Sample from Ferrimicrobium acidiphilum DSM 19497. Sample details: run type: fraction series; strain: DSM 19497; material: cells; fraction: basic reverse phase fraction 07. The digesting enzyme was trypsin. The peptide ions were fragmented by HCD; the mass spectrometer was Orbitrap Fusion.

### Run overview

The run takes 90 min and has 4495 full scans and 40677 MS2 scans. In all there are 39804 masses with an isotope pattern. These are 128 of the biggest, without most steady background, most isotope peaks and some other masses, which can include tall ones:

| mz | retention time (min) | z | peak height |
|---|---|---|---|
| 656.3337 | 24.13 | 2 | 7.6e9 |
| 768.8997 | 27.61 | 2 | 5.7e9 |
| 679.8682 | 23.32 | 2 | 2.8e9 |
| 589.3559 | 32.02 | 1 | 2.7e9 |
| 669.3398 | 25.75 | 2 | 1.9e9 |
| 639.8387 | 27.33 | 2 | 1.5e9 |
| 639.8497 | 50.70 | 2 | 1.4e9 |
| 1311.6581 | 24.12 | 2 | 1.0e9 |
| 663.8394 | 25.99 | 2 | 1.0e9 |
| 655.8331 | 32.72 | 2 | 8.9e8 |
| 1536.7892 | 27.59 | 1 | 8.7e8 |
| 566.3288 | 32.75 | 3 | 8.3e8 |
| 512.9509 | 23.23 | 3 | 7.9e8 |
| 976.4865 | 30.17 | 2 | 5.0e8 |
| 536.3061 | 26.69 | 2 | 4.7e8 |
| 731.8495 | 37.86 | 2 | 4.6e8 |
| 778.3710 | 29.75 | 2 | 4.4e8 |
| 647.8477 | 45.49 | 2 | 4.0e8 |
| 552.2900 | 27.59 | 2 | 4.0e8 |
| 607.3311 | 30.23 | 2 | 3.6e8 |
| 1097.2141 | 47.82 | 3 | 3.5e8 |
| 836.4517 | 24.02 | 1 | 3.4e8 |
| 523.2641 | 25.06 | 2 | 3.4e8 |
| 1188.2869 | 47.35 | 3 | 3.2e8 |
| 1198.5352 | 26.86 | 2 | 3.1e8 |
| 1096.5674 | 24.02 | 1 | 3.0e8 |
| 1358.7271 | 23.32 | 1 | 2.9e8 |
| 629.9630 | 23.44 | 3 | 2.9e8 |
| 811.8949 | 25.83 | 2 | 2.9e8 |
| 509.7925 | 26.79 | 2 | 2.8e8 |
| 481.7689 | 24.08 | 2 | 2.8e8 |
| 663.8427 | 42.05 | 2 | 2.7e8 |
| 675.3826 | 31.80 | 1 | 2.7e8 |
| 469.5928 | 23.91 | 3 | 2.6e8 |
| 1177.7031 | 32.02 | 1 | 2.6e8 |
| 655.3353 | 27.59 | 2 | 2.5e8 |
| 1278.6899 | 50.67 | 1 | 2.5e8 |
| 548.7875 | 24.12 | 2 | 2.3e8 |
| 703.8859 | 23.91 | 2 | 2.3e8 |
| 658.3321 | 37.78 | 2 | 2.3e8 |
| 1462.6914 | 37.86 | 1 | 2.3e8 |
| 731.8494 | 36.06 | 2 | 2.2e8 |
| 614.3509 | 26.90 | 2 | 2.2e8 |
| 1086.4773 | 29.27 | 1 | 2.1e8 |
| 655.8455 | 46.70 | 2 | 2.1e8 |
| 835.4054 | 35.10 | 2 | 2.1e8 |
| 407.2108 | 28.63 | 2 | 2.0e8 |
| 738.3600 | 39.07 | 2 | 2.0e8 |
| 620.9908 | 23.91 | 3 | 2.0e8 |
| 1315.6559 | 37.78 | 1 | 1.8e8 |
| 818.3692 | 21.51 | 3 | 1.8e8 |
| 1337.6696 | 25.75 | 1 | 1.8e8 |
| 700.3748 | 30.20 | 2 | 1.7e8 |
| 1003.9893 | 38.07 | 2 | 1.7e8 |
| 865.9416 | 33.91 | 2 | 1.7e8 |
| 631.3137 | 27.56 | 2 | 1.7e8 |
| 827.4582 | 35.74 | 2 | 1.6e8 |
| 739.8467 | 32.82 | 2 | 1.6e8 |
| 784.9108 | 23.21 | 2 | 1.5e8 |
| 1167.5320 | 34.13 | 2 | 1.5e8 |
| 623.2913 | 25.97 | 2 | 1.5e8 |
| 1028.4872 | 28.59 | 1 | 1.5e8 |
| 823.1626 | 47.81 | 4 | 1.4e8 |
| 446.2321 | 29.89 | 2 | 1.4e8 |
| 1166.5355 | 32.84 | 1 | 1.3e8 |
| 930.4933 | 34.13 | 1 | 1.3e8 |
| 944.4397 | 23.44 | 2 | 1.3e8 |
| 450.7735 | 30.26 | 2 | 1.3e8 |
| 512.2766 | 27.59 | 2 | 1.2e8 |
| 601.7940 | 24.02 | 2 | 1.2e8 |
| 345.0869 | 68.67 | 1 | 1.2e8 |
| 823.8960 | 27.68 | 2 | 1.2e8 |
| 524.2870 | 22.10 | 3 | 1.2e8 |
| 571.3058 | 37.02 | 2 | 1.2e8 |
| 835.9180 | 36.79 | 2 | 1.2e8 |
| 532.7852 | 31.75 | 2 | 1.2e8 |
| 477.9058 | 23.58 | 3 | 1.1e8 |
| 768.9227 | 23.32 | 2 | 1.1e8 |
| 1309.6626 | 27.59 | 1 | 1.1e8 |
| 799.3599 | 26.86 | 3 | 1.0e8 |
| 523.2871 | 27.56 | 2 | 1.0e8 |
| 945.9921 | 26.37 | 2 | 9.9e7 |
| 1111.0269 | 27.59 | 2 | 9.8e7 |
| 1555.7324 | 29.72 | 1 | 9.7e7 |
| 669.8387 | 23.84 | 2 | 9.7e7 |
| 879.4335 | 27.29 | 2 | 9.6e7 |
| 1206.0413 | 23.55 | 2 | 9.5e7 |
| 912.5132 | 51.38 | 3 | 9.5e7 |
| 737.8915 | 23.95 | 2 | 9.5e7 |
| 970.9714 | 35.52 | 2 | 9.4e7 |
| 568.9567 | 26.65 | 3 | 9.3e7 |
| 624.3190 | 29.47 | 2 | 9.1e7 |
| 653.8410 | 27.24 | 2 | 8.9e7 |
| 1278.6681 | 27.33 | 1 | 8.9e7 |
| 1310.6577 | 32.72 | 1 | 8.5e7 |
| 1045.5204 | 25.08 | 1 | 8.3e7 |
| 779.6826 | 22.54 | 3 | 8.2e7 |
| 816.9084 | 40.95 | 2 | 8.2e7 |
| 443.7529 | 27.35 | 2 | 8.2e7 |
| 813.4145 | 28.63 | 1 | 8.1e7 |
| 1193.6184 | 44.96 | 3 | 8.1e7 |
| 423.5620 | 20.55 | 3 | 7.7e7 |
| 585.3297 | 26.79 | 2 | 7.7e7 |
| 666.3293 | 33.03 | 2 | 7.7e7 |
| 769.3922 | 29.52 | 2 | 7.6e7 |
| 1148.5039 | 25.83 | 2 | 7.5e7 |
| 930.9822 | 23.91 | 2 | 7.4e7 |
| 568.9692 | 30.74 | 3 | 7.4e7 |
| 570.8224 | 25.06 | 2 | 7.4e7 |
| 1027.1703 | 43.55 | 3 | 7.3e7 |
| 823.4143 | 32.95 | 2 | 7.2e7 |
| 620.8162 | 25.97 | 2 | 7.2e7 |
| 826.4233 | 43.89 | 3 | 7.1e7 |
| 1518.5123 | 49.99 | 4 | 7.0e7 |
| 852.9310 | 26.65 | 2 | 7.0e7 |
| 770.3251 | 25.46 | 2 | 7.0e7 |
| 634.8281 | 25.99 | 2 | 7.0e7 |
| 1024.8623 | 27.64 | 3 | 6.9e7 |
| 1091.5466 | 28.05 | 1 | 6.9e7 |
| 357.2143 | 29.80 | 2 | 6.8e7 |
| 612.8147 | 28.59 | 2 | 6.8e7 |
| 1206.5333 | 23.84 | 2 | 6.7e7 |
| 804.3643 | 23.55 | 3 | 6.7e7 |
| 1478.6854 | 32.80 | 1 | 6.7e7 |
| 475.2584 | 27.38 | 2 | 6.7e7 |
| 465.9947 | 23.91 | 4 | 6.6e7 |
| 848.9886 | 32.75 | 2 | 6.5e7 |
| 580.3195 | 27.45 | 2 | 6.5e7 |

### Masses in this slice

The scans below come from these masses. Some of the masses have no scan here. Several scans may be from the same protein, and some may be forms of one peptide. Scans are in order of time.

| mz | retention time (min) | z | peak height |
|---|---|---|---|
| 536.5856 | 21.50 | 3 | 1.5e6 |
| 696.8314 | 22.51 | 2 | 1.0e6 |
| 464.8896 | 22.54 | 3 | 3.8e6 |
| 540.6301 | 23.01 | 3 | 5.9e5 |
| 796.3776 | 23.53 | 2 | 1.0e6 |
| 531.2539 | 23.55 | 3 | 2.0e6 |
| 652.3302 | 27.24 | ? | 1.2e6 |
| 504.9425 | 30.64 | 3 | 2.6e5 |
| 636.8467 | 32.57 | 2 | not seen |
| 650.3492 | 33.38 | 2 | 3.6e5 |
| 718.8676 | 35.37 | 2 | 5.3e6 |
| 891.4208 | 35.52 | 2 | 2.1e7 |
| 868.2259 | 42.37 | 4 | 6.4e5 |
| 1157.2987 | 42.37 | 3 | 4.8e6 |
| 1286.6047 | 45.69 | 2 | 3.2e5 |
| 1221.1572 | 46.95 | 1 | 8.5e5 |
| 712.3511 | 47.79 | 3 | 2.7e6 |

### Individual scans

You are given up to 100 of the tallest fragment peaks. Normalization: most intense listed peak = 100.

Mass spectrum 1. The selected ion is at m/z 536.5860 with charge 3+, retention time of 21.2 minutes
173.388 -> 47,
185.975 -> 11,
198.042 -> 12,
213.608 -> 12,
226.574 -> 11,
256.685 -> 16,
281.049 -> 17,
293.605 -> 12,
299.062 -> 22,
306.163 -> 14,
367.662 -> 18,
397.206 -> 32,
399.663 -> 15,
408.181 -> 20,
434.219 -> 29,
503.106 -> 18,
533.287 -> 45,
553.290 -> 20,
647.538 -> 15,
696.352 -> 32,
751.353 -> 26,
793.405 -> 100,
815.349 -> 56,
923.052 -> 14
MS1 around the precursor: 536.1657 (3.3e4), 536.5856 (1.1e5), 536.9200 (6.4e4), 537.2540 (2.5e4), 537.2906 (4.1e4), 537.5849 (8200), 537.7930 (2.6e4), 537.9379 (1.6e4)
Peak annotations: 434.219 is y3 +VC(cam)R, 533.287 is y4 +V, 696.352 is y5 +Y, 793.405 is y6 +P, 397.206 is y6^2, 553.290 is b5, 815.349 is b7 +M(ox)D, 408.181 is b7^2, 751.353 is b7-64, 399.663 is b7-17^2
ID: RPNANM(ox)DPYVVC(cam)R (probable)

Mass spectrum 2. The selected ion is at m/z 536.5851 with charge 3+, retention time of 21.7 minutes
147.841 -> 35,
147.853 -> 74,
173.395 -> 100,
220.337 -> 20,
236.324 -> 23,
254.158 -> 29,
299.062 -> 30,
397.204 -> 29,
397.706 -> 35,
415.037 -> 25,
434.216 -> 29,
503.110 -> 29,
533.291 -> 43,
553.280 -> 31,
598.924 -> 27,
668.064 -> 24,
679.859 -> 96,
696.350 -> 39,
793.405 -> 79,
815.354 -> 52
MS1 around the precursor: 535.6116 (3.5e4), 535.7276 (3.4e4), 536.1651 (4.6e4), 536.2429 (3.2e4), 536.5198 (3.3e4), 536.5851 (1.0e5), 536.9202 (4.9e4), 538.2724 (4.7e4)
The same precursor as scan 1. Shared peaks include scan 1's b5, b7, y3, y4, y5, y6 and y6^2.
Peak annotations: 434.216 is y3 +VC(cam)R, 533.291 is y4 +V, 696.350 is y5 +Y, 793.405 is y6 +P, 397.204 is y6^2, 254.158 is b2 +RP, 553.280 is b5 +NAN, 815.354 is b7 +M(ox)D
ID: RPNANM(ox)DPYVVC(cam)R (confident)

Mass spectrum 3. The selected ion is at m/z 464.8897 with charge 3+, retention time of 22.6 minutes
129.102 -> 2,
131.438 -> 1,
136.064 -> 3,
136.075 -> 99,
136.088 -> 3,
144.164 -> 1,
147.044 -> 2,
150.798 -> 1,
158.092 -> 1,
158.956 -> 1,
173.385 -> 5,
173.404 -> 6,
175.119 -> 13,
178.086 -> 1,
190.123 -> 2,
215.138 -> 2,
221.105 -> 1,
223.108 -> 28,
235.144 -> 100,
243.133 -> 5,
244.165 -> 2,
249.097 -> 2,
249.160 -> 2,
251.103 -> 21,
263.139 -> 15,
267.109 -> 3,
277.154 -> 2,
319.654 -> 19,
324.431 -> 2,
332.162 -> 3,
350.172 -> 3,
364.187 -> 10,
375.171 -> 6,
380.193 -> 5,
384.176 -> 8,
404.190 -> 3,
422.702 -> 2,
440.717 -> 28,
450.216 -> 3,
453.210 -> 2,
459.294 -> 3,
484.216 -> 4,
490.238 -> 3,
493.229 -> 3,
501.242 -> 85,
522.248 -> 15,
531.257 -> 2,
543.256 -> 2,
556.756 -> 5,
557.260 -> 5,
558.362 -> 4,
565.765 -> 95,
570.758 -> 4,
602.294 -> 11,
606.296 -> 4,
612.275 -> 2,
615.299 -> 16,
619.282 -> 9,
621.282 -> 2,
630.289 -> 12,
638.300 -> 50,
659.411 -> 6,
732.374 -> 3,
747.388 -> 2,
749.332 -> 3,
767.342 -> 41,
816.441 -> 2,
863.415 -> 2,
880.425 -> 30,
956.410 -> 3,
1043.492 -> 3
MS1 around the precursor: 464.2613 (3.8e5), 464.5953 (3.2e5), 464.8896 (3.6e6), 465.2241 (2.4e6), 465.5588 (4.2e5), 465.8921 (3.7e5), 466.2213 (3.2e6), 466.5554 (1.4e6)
Peak annotations: 175.119 is y1 +R, 404.190 is y3 +ND, 501.242 is y4 +P, 638.300 is y5 +H, 319.654 is y5^2, 767.342 is y6 +Q(deam), 384.176 is y6^2, 880.425 is y7 +L, 440.717 is y7^2, 1043.492 is y8 +Y, 522.248 is y8^2, 565.765 is y9^2 +S, 615.299 is y10^2 +V, 263.139 is b2 +YV, 350.172 is b3 +S, 158.092 is y1-17, 484.216 is y4-17, 749.332 is y6-18, 375.171 is y6-18^2, 556.756 is y9-18^2, 606.296 is y10-18^2, 332.162 is b3-18, 543.256 is b9-18^2, 235.144 is a2, 215.138 is internal LQ(deam)-28, 223.108 is internal SY-28, 243.133 is internal LQ(deam), 249.160 is internal YL-28, 251.103 is internal SY, 267.109 is internal Q(deam)H, 277.154 is internal YL, 364.187 is internal SYL, 380.193 is internal LQ(deam)H, 493.229 is internal SYLQ(deam), 136.075 is Imm-Y, 557.260 is y9-18^2 iso1
ID: YVSYLQ(deam)HPNDR (confident)

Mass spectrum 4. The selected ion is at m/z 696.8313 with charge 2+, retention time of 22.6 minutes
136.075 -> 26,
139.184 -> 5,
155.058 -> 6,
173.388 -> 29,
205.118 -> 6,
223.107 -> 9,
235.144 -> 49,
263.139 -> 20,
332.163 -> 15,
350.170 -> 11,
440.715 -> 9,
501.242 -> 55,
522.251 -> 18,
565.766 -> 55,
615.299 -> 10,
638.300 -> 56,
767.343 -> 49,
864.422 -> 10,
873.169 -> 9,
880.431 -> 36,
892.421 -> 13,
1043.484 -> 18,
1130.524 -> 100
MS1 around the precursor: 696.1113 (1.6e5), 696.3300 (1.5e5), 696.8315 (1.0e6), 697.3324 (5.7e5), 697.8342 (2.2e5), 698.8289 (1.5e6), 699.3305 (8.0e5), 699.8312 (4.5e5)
The same neutral mass as scan 3, in a different charge state and at about the same time. The peaks in common include that scan's y5, y6, y7, y7^2, y8, y8^2, y9^2 and y10^2.
Peak annotations: 501.242 is y4, 638.300 is y5 +H, 767.343 is y6 +Q(deam), 880.431 is y7 +L, 440.715 is y7^2, 1043.484 is y8 +Y, 522.251 is y8^2, 1130.524 is y9 +S, 565.766 is y9^2, 615.299 is y10^2 +V, 263.139 is b2 +YV, 350.170 is b3 +S, 892.421 is b7, 332.163 is b3-18, 235.144 is a2, 864.422 is a7, 136.075 is Imm-Y
ID: YVSYLQ(deam)HPNDR (confident)

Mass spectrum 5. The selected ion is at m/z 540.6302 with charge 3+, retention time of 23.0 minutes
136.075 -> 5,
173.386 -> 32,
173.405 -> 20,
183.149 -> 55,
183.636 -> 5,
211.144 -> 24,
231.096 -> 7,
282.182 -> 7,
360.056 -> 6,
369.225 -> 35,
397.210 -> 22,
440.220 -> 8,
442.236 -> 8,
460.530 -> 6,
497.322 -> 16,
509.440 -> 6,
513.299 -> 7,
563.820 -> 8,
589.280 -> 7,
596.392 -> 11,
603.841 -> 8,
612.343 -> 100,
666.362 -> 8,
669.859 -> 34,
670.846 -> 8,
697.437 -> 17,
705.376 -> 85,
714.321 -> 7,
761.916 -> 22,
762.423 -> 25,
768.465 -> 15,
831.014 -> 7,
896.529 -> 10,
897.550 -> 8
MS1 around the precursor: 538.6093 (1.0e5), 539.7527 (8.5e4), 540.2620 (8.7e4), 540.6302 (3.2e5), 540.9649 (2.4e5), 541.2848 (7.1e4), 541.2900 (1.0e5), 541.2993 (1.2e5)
Peak annotations: 369.225 is y3 +PPR, 497.322 is y4 +K, 596.392 is y5 +V, 697.437 is y6 +T, 768.465 is y7 +A, 896.529 is y8 +Q, 513.299 is y9^2 +E, 563.820 is y10^2 +T, 612.343 is y11^2 +P, 669.859 is y12^2 +D, 705.376 is y13^2 +A, 761.916 is y14^2 +L, 211.144 is b2 +PL, 282.182 is b3 +A, 397.210 is b4 +D, 183.149 is a2, 231.096 is internal TE, 762.423 is y14^2 iso1
ID: PLADPTEQATVKPPR (confident)

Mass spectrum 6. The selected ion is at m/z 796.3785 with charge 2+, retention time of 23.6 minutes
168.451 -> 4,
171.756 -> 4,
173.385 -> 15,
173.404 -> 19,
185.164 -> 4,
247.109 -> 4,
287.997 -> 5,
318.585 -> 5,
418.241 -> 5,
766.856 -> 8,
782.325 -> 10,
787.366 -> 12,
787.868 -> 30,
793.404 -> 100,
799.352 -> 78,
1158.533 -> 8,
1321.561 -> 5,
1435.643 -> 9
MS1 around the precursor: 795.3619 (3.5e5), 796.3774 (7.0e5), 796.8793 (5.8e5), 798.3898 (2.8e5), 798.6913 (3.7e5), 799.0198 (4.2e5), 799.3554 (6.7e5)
Peak annotations: 793.404 is y6, 1435.643 is y12, 799.352 is b7, 1158.533 is b10 +PYV, 1321.561 is y11-17, 782.325 is b7-17, 787.366 is p-18^2, 787.868 is p-17^2
ID: RPNANMDPYVVC(cam)R (probable)

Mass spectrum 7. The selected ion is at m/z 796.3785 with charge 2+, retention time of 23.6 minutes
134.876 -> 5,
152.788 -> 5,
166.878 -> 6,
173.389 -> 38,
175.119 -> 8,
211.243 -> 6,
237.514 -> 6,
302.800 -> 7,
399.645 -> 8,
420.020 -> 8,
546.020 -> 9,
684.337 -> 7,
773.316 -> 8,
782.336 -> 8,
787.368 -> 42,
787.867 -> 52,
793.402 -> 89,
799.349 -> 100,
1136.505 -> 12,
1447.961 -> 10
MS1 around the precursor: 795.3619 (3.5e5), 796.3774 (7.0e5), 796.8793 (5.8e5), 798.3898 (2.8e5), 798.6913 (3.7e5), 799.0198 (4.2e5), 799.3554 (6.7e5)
Peak annotations: 175.119 is y1 +R, 793.402 is y6, 684.337 is b6, 799.349 is b7 +D, 1136.505 is y9-17, 782.336 is b7-17, 787.368 is p-18^2, 787.867 is p-17^2
ID: RPNANMDPYVVC(cam)R (probable)

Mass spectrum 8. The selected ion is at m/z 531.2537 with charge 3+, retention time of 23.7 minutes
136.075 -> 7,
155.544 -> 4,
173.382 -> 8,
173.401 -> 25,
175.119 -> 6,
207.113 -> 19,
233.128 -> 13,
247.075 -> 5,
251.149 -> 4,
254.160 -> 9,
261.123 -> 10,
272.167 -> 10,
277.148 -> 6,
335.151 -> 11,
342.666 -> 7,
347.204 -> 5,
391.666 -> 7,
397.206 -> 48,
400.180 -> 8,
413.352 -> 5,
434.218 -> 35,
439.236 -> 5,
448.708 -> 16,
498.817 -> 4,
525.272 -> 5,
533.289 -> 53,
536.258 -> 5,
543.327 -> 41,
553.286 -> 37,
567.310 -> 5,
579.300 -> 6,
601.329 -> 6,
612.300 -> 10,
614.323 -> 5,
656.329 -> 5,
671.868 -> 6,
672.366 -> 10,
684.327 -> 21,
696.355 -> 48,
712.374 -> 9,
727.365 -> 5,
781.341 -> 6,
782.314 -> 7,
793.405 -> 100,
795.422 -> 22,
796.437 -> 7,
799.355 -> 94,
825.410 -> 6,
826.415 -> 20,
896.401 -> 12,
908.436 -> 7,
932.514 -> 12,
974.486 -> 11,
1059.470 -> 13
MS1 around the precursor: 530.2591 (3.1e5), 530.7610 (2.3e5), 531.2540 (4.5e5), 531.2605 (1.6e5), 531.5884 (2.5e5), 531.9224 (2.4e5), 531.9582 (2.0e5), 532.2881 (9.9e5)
Same neutral mass as scan 7, in a different charge state and at about the same time. Recurring here: that scan's b6, b7, y1 and y6.
Peak annotations: 175.119 is y1 +R, 335.151 is y2 +C(cam), 434.218 is y3 +V, 533.289 is y4 +V, 696.355 is y5 +Y, 793.405 is y6 +P, 397.206 is y6^2, 908.436 is y7 +D, 254.160 is b2 +RP, 553.286 is b5 +NAN, 277.148 is b5^2, 684.327 is b6 +M, 342.666 is b6^2, 799.355 is b7 +D, 400.180 is b7^2, 896.401 is b8 +P, 448.708 is b8^2, 1059.470 is b9 +Y, 536.258 is b5-17, 781.341 is b7-18, 391.666 is b7-17^2, 656.329 is a6, 233.128 is internal PY-28, 247.075 is internal MD, 261.123 is internal PY, 136.075 is Imm-Y
ID: RPNANMDPYVVC(cam)R (confident)

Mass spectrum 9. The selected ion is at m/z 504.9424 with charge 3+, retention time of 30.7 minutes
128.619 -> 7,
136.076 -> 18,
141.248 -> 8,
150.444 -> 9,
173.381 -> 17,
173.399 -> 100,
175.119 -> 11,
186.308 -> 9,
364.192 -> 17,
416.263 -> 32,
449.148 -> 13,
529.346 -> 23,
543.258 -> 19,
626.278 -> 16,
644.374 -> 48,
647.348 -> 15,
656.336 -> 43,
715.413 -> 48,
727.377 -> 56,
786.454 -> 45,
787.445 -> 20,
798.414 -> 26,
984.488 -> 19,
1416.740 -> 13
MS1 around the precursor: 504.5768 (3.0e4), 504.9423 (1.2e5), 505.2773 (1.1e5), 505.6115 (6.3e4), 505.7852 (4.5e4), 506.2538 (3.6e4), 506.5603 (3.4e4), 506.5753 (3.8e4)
Peak annotations: 175.119 is y1 +R, 416.263 is y3 +LQ, 529.346 is y4 +I, 644.374 is y5 +D, 715.413 is y6 +A, 786.454 is y7 +A, 543.258 is b5, 656.336 is b6 +L, 727.377 is b7 +A, 364.192 is b7^2, 798.414 is b8 +A, 984.488 is b10 +AD
ID: GRVDDLAAADILQR (confident)

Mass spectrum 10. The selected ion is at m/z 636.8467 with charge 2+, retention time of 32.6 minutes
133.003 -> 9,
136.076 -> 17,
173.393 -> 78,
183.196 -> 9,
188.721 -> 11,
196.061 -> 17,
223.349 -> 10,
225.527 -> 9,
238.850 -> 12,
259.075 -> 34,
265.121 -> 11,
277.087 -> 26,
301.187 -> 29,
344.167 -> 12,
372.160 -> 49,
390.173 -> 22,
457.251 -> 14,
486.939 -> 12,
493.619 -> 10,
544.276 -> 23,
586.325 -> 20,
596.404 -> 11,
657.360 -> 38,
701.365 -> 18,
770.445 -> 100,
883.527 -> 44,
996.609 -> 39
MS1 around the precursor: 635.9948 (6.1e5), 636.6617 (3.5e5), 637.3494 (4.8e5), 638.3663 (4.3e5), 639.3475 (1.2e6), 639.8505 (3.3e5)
Peak annotations: 301.187 is y3 +GPK, 544.276 is y5 +QD, 657.360 is y6 +L, 770.445 is y7 +L, 883.527 is y8 +I, 996.609 is y9 +L, 277.087 is b2 +EM(ox), 390.173 is b3 +L, 259.075 is b2-18, 372.160 is b3-18
ID: EM(ox)LILLQDGPK (confident)

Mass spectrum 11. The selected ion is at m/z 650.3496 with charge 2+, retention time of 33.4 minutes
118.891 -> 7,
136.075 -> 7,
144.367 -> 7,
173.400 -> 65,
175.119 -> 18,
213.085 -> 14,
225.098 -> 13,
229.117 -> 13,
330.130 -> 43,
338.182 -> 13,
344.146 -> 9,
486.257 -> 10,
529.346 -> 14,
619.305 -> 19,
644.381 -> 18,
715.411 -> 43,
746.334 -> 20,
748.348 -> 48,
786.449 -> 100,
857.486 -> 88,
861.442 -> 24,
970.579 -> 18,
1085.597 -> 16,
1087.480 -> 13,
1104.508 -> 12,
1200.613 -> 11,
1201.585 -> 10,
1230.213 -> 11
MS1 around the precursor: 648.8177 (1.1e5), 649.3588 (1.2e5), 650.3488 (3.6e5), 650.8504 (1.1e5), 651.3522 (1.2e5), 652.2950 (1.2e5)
Compared with scan 9, this peptide measures about 213.12 Da lighter. The peaks in common include that scan's y1, y4, y6 and y7. Shifted by that mass: that scan's b5 to 330.130 (b3 here).
Peak annotations: 175.119 is y1 +R, 529.346 is y4 +ILQ, 715.411 is y6 +AD, 786.449 is y7 +A, 857.486 is y8 +A, 1085.597 is y10 +DL, 330.130 is b3 +VDD, 229.117 is internal DL, 344.146 is internal DDL
ID: VDDLAAADILQR (confident)

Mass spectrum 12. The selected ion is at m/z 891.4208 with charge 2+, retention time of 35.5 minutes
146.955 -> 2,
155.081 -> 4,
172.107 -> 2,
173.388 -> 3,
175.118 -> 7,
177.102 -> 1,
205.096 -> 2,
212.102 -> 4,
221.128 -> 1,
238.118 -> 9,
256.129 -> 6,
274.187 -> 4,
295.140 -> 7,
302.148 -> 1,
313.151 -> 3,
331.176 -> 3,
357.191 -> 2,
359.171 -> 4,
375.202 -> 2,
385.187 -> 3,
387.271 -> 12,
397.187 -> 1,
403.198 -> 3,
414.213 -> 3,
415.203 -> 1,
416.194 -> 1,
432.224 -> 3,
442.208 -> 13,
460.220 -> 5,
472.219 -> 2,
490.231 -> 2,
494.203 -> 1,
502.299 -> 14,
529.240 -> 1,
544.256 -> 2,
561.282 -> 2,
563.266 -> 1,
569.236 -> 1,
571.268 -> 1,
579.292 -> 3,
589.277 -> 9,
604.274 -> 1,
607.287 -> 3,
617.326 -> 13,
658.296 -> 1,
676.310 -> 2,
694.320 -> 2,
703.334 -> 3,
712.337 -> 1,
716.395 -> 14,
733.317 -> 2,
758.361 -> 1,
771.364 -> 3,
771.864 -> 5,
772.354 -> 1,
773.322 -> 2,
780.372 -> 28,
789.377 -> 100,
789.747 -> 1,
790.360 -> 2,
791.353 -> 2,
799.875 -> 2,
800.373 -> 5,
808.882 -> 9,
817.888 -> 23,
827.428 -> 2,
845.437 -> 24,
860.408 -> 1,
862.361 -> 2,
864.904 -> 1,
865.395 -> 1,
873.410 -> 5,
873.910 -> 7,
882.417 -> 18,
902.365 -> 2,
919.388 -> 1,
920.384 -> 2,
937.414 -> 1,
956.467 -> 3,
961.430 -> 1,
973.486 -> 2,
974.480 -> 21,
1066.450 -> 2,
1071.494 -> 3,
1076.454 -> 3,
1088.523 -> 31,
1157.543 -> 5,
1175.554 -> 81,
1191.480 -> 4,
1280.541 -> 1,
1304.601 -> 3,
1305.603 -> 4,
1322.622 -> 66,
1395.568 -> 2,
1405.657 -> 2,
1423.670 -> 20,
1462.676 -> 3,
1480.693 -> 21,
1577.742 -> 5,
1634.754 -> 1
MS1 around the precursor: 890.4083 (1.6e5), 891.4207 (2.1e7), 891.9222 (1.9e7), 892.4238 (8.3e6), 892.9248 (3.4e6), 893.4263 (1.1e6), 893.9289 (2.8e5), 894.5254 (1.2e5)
Peak annotations: 175.118 is y1 +R, 274.187 is y2 +V, 387.271 is y3 +I, 502.299 is y4 +D, 617.326 is y5 +D, 716.395 is y6 +V, 845.437 is y7 +E, 974.480 is y8 +Q(deam), 1088.523 is y9 +N, 1175.554 is y10 +S, 1322.622 is y11 +F, 1423.670 is y12 +T, 712.337 is y12^2, 1480.693 is y13 +G, 1577.742 is y14 +P, 789.377 is y14^2, 1634.754 is y15 +G, 817.888 is y15^2, 205.096 is b2 +FG, 302.148 is b3 +P, 359.171 is b4 +G, 460.220 is b5 +T, 607.287 is b6 +F, 694.320 is b7 +S, 937.414 is b9 +NQ(deam), 1066.450 is b10 +E, 1280.541 is b12 +VD, 1395.568 is b13 +D, 827.428 is y7-18, 956.467 is y8-18, 1071.494 is y9-17, 1157.543 is y10-18, 1304.601 is y11-18, 1305.603 is y11-17, 1405.657 is y12-18, 703.334 is y12-18^2, 1462.676 is y13-18, 780.372 is y14-18^2, 808.882 is y15-18^2, 442.208 is b5-18, 589.277 is b6-18, 676.310 is b7-18, 919.388 is b9-18, 920.384 is b9-17, 177.102 is a2, 331.176 is a4, 432.224 is a5, 579.292 is a6, 882.417 is p-18^2, 155.081 is internal GP, 212.102 is internal GPG, 238.118 is internal PGT-18, 256.129 is internal PGT, 313.151 is internal GPGT, 403.198 is internal PGTF, 490.231 is internal PGTFS, 604.274 is internal PGTFSN
ID: FGPGTFSNQ(deam)EVDDIVR (probable)

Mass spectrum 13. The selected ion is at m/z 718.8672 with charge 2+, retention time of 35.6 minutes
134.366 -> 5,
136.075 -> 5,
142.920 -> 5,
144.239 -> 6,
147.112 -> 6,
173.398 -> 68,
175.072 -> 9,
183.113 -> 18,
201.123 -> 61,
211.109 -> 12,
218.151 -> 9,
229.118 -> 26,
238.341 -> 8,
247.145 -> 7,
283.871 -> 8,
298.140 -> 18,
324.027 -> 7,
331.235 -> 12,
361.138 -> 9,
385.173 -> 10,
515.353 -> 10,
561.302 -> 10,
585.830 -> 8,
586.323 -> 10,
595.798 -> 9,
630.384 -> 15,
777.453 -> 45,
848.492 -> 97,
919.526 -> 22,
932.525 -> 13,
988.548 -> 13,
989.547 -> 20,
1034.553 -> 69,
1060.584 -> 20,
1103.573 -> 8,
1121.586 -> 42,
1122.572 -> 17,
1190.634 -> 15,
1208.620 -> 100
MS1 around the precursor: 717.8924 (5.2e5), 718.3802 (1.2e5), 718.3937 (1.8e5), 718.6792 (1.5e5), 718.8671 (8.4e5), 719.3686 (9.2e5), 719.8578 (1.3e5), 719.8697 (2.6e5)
Peak annotations: -
ID: none found

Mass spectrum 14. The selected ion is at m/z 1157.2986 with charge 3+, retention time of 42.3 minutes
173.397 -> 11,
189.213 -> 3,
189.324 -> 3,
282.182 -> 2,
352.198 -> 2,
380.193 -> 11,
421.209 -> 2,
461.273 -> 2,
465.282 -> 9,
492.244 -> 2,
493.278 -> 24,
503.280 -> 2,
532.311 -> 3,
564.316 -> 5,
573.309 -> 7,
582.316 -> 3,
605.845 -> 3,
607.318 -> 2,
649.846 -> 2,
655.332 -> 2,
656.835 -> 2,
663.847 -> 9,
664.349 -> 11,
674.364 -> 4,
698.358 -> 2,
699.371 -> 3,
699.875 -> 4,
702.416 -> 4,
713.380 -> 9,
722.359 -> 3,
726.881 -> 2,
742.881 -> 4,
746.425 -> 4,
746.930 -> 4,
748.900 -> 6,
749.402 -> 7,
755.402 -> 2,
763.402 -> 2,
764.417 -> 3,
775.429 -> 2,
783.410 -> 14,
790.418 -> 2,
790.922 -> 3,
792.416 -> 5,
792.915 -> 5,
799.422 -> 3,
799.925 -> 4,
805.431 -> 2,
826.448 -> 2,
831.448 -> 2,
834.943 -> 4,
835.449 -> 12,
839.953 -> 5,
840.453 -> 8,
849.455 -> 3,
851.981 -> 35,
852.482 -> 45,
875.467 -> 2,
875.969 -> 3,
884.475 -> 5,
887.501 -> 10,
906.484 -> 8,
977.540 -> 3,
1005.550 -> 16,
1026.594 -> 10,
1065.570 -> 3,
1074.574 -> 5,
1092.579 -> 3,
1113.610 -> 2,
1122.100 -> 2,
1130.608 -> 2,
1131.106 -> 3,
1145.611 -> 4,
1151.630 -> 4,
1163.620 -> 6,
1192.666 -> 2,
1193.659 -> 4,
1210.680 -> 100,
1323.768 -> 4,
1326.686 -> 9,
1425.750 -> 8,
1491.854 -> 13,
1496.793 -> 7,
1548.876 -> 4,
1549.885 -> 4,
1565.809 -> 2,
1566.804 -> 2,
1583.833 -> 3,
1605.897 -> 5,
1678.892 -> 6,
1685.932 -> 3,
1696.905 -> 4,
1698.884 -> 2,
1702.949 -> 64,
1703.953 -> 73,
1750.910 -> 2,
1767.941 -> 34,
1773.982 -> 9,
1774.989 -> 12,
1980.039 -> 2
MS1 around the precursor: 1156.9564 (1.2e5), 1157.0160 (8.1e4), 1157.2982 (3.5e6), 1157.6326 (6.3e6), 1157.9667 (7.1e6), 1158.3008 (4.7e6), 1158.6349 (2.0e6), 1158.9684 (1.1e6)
Peak annotations: 461.273 is y4, 532.311 is y5 +A, 702.416 is y7 +GL, 465.282 is y9^2 +NL, 1026.594 is y10 +P, 1210.680 is y12 +PS, 605.845 is y12^2, 1323.768 is y13 +I, 1491.854 is y15 +PA, 746.425 is y15^2, 1548.876 is y16 +G, 1605.897 is y17 +G, 1702.949 is y18 +P, 851.981 is y18^2, 1773.982 is y19 +A, 887.501 is y19^2, 1678.892 is y34^2, 722.359 is b6, 835.449 is b7 +L, 906.484 is b8 +A, 1005.550 is b9 +V, 503.280 is b9^2, 1092.579 is b10 +S, 1163.620 is b11 +A, 582.316 is b11^2, 1326.686 is b12 +Y, 663.847 is b12^2, 1425.750 is b13 +V, 713.380 is b13^2, 1496.793 is b14 +A, 748.900 is b14^2, 1583.833 is b15 +S, 792.416 is b15^2, 1696.905 is b16 +L, 1767.941 is b17 +A, 884.475 is b17^2, 1130.608 is b23^2, 1192.666 is y12-18, 1193.659 is y12-17, 1685.932 is y18-17, 1074.574 is b10-18, 1145.611 is b11-18, 573.309 is b11-18^2, 655.332 is b12-17^2, 1565.809 is b15-18, 1566.804 is b15-17, 783.410 is b15-18^2, 839.953 is b16-18^2, 840.453 is b16-17^2, 1750.910 is b17-17, 875.467 is b17-18^2, 875.969 is b17-17^2, 1122.100 is b23-17^2, 1151.630 is p-17^3, 282.182 is internal LAP, 380.193 is internal PGGPA, 421.209 is internal VSAY, 493.278 is internal PGGPAI, 664.349 is b12^2 iso1, 746.930 is y15^2 iso1, 749.402 is b14^2 iso1, 792.915 is b15^2 iso1, 852.482 is y18^2 iso1, 1131.106 is b23^2 iso1, 1549.885 is y16 iso1, 1703.953 is y18 iso1, 1774.989 is y19 iso1
ID: LSHQQQLAVSAYVASLAPGGPAIPSPNLGLANLSK (confident)

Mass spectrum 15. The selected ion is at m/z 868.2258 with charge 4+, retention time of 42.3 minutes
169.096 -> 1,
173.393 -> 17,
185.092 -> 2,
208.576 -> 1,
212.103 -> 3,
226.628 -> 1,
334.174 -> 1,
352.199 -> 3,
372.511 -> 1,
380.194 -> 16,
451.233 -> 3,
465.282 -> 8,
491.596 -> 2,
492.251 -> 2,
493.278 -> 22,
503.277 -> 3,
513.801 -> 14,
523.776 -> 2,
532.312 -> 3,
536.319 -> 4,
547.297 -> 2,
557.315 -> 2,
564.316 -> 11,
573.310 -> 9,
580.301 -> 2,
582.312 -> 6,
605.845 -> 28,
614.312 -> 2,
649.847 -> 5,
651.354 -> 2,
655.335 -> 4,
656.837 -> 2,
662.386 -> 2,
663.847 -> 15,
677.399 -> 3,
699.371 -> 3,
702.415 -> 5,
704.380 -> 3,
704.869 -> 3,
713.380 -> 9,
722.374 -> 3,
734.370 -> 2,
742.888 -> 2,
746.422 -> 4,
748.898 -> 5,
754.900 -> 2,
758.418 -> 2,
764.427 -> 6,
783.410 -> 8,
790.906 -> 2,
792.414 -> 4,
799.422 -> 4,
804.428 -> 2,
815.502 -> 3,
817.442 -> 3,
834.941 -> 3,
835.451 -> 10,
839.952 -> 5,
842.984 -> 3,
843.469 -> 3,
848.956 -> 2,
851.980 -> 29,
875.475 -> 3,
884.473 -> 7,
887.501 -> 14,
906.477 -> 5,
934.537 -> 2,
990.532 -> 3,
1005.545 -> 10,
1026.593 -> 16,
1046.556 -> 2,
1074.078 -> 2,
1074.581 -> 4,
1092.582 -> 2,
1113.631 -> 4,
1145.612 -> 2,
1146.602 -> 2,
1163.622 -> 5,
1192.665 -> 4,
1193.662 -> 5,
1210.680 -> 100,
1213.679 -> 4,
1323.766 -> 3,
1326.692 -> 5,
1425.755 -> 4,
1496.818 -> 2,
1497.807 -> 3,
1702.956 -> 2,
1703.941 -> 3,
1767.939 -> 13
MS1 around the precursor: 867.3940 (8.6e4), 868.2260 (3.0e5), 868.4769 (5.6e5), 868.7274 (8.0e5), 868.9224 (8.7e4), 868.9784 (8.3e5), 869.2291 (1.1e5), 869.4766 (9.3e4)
Same neutral mass as scan 14, in a different charge state and at about the same time. Shared peaks include that scan's y10, y12, y12^2, y13, y15^2, y18, y18^2 and y19^2.
Peak annotations: 532.312 is y5, 702.415 is y7 +GL, 815.502 is y8 +L, 465.282 is y9^2 +N, 1026.593 is y10 +P, 513.801 is y10^2, 1113.631 is y11 +S, 557.315 is y11^2, 1210.680 is y12 +P, 605.845 is y12^2, 1323.766 is y13 +I, 662.386 is y13^2, 746.422 is y15^2 +PA, 1702.956 is y18 +PGG, 851.980 is y18^2, 887.501 is y19^2 +A, 835.451 is b7, 906.477 is b8 +A, 1005.545 is b9 +V, 503.277 is b9^2, 1092.582 is b10 +S, 1163.622 is b11 +A, 582.312 is b11^2, 1326.692 is b12 +Y, 663.847 is b12^2, 1425.755 is b13 +V, 713.380 is b13^2, 748.898 is b14^2 +A, 792.414 is b15^2 +S, 848.956 is b16^2 +L, 1767.939 is b17 +A, 884.473 is b17^2, 1074.078 is b22^2, 1192.665 is y12-18, 1193.662 is y12-17, 842.984 is y18-18^2, 843.469 is y18-17^2, 817.442 is b7-18, 1074.581 is b10-18, 1145.612 is b11-18, 1146.602 is b11-17, 573.310 is b11-18^2, 655.335 is b12-17^2, 704.380 is b13-18^2, 704.869 is b13-17^2, 783.410 is b15-18^2, 839.952 is b16-18^2, 875.475 is b17-18^2, 1496.818 is b31-17^2, 169.096 is internal AP, 185.092 is internal PS, 212.103 is internal PN, 334.174 is internal AYV, 380.194 is internal PGGPA, 493.278 is internal PGGPAI
ID: LSHQQQLAVSAYVASLAPGGPAIPSPNLGLANLSK (confident)

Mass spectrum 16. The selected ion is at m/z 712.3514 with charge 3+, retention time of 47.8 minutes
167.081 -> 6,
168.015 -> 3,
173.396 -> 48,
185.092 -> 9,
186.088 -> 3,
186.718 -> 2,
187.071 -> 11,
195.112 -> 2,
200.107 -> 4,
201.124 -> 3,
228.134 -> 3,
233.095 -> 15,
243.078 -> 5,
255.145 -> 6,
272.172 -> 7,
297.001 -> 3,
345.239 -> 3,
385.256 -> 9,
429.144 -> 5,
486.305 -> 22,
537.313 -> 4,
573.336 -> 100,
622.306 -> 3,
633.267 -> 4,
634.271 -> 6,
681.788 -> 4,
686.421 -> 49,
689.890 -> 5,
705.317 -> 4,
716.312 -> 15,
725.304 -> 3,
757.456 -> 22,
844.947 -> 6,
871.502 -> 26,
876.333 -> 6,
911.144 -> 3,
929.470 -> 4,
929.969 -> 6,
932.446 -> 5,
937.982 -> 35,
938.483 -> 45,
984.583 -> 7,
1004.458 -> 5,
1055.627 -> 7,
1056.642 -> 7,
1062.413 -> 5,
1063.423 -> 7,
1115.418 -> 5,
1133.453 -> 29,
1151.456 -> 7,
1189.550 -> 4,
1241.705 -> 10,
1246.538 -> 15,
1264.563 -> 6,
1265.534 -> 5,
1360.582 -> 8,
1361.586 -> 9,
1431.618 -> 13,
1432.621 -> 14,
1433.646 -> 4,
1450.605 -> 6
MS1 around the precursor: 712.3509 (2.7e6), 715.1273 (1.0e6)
Peak annotations: 272.172 is y2 +PR, 385.256 is y3 +L, 486.305 is y4 +T, 573.336 is y5 +S, 686.421 is y6 +L, 757.456 is y7 +A, 871.502 is y8 +N, 984.583 is y9 +L, 1055.627 is y10 +A, 1241.705 is y11 +W, 689.890 is y12^2 +H, 844.947 is y14^2 +YF, 937.982 is y16^2 +GQ(deam), 1151.456 is b9, 1264.563 is b10 +L, 932.446 is b16^2, 255.145 is y2-17, 929.470 is y16-17^2, 243.078 is b2-18, 429.144 is b4-18, 876.333 is b7-18, 1062.413 is b8-18, 1133.453 is b9-18, 1246.538 is b10-18, 1360.582 is b11-18, 1431.618 is b12-18, 1432.621 is b12-17, 716.312 is b12-18^2, 233.095 is a2, 186.088 is internal NA, 187.071 is internal GQ(deam), 201.124 is internal LS, 228.134 is internal LN, 929.969 is y16-17^2 iso1, 938.483 is y16^2 iso1, 1063.423 is b8-18 iso1, 1361.586 is b11-18 iso1
ID: EMGQ(deam)YFHWALNALSTLPR (confident)

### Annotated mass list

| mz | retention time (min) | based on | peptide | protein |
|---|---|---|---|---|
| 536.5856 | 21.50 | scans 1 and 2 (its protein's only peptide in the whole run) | RPNANM(ox)DPYVVC(cam)R | glnII (rests on one peptide) |
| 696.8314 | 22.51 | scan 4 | YVSYLQ(deam)HPNDR | qcrC |
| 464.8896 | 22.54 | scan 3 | YVSYLQ(deam)HPNDR | qcrC |
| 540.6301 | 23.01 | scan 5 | PLADPTEQATVKPPR | qcrC |
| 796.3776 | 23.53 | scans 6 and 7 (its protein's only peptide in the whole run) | RPNANMDPYVVC(cam)R | glnII (rests on one peptide) |
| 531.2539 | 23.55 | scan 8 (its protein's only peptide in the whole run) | RPNANMDPYVVC(cam)R | glnII (rests on one peptide) |
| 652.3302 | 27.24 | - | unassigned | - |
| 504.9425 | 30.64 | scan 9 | GRVDDLAAADILQR | yrrK |
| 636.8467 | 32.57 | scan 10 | EM(ox)LILLQDGPK | yqjI |
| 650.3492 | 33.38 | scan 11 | VDDLAAADILQR | yrrK |
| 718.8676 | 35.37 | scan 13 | unassigned | - |
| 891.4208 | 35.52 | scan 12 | FGPGTFSNQ(deam)EVDDIVR | qcrC |
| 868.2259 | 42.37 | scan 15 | LSHQQQLAVSAYVASLAPGGPAIPSPNLGLANLSK | qcrC |
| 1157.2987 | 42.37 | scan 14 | LSHQQQLAVSAYVASLAPGGPAIPSPNLGLANLSK | qcrC |
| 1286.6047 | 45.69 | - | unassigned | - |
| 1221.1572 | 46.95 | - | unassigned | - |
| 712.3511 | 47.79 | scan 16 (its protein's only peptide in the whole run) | EMGQ(deam)YFHWALNALSTLPR | echA82 (rests on one peptide) |

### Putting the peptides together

- Scans 3, 4, 5, 12, 14 and 15: 4 peptides of Menaquinol-cytochrome c reductase cytochrome c subunit (qcrC, A0A0D8FWD7). These scans cover residues 123-172 and 225-251 of its 288 residues.
- Scans 9 and 11: 2 peptides of Putative pre-16S rRNA nuclease (yrrK, A0A0D8FY74). These scans cover residues 113-126 of its 134 residues.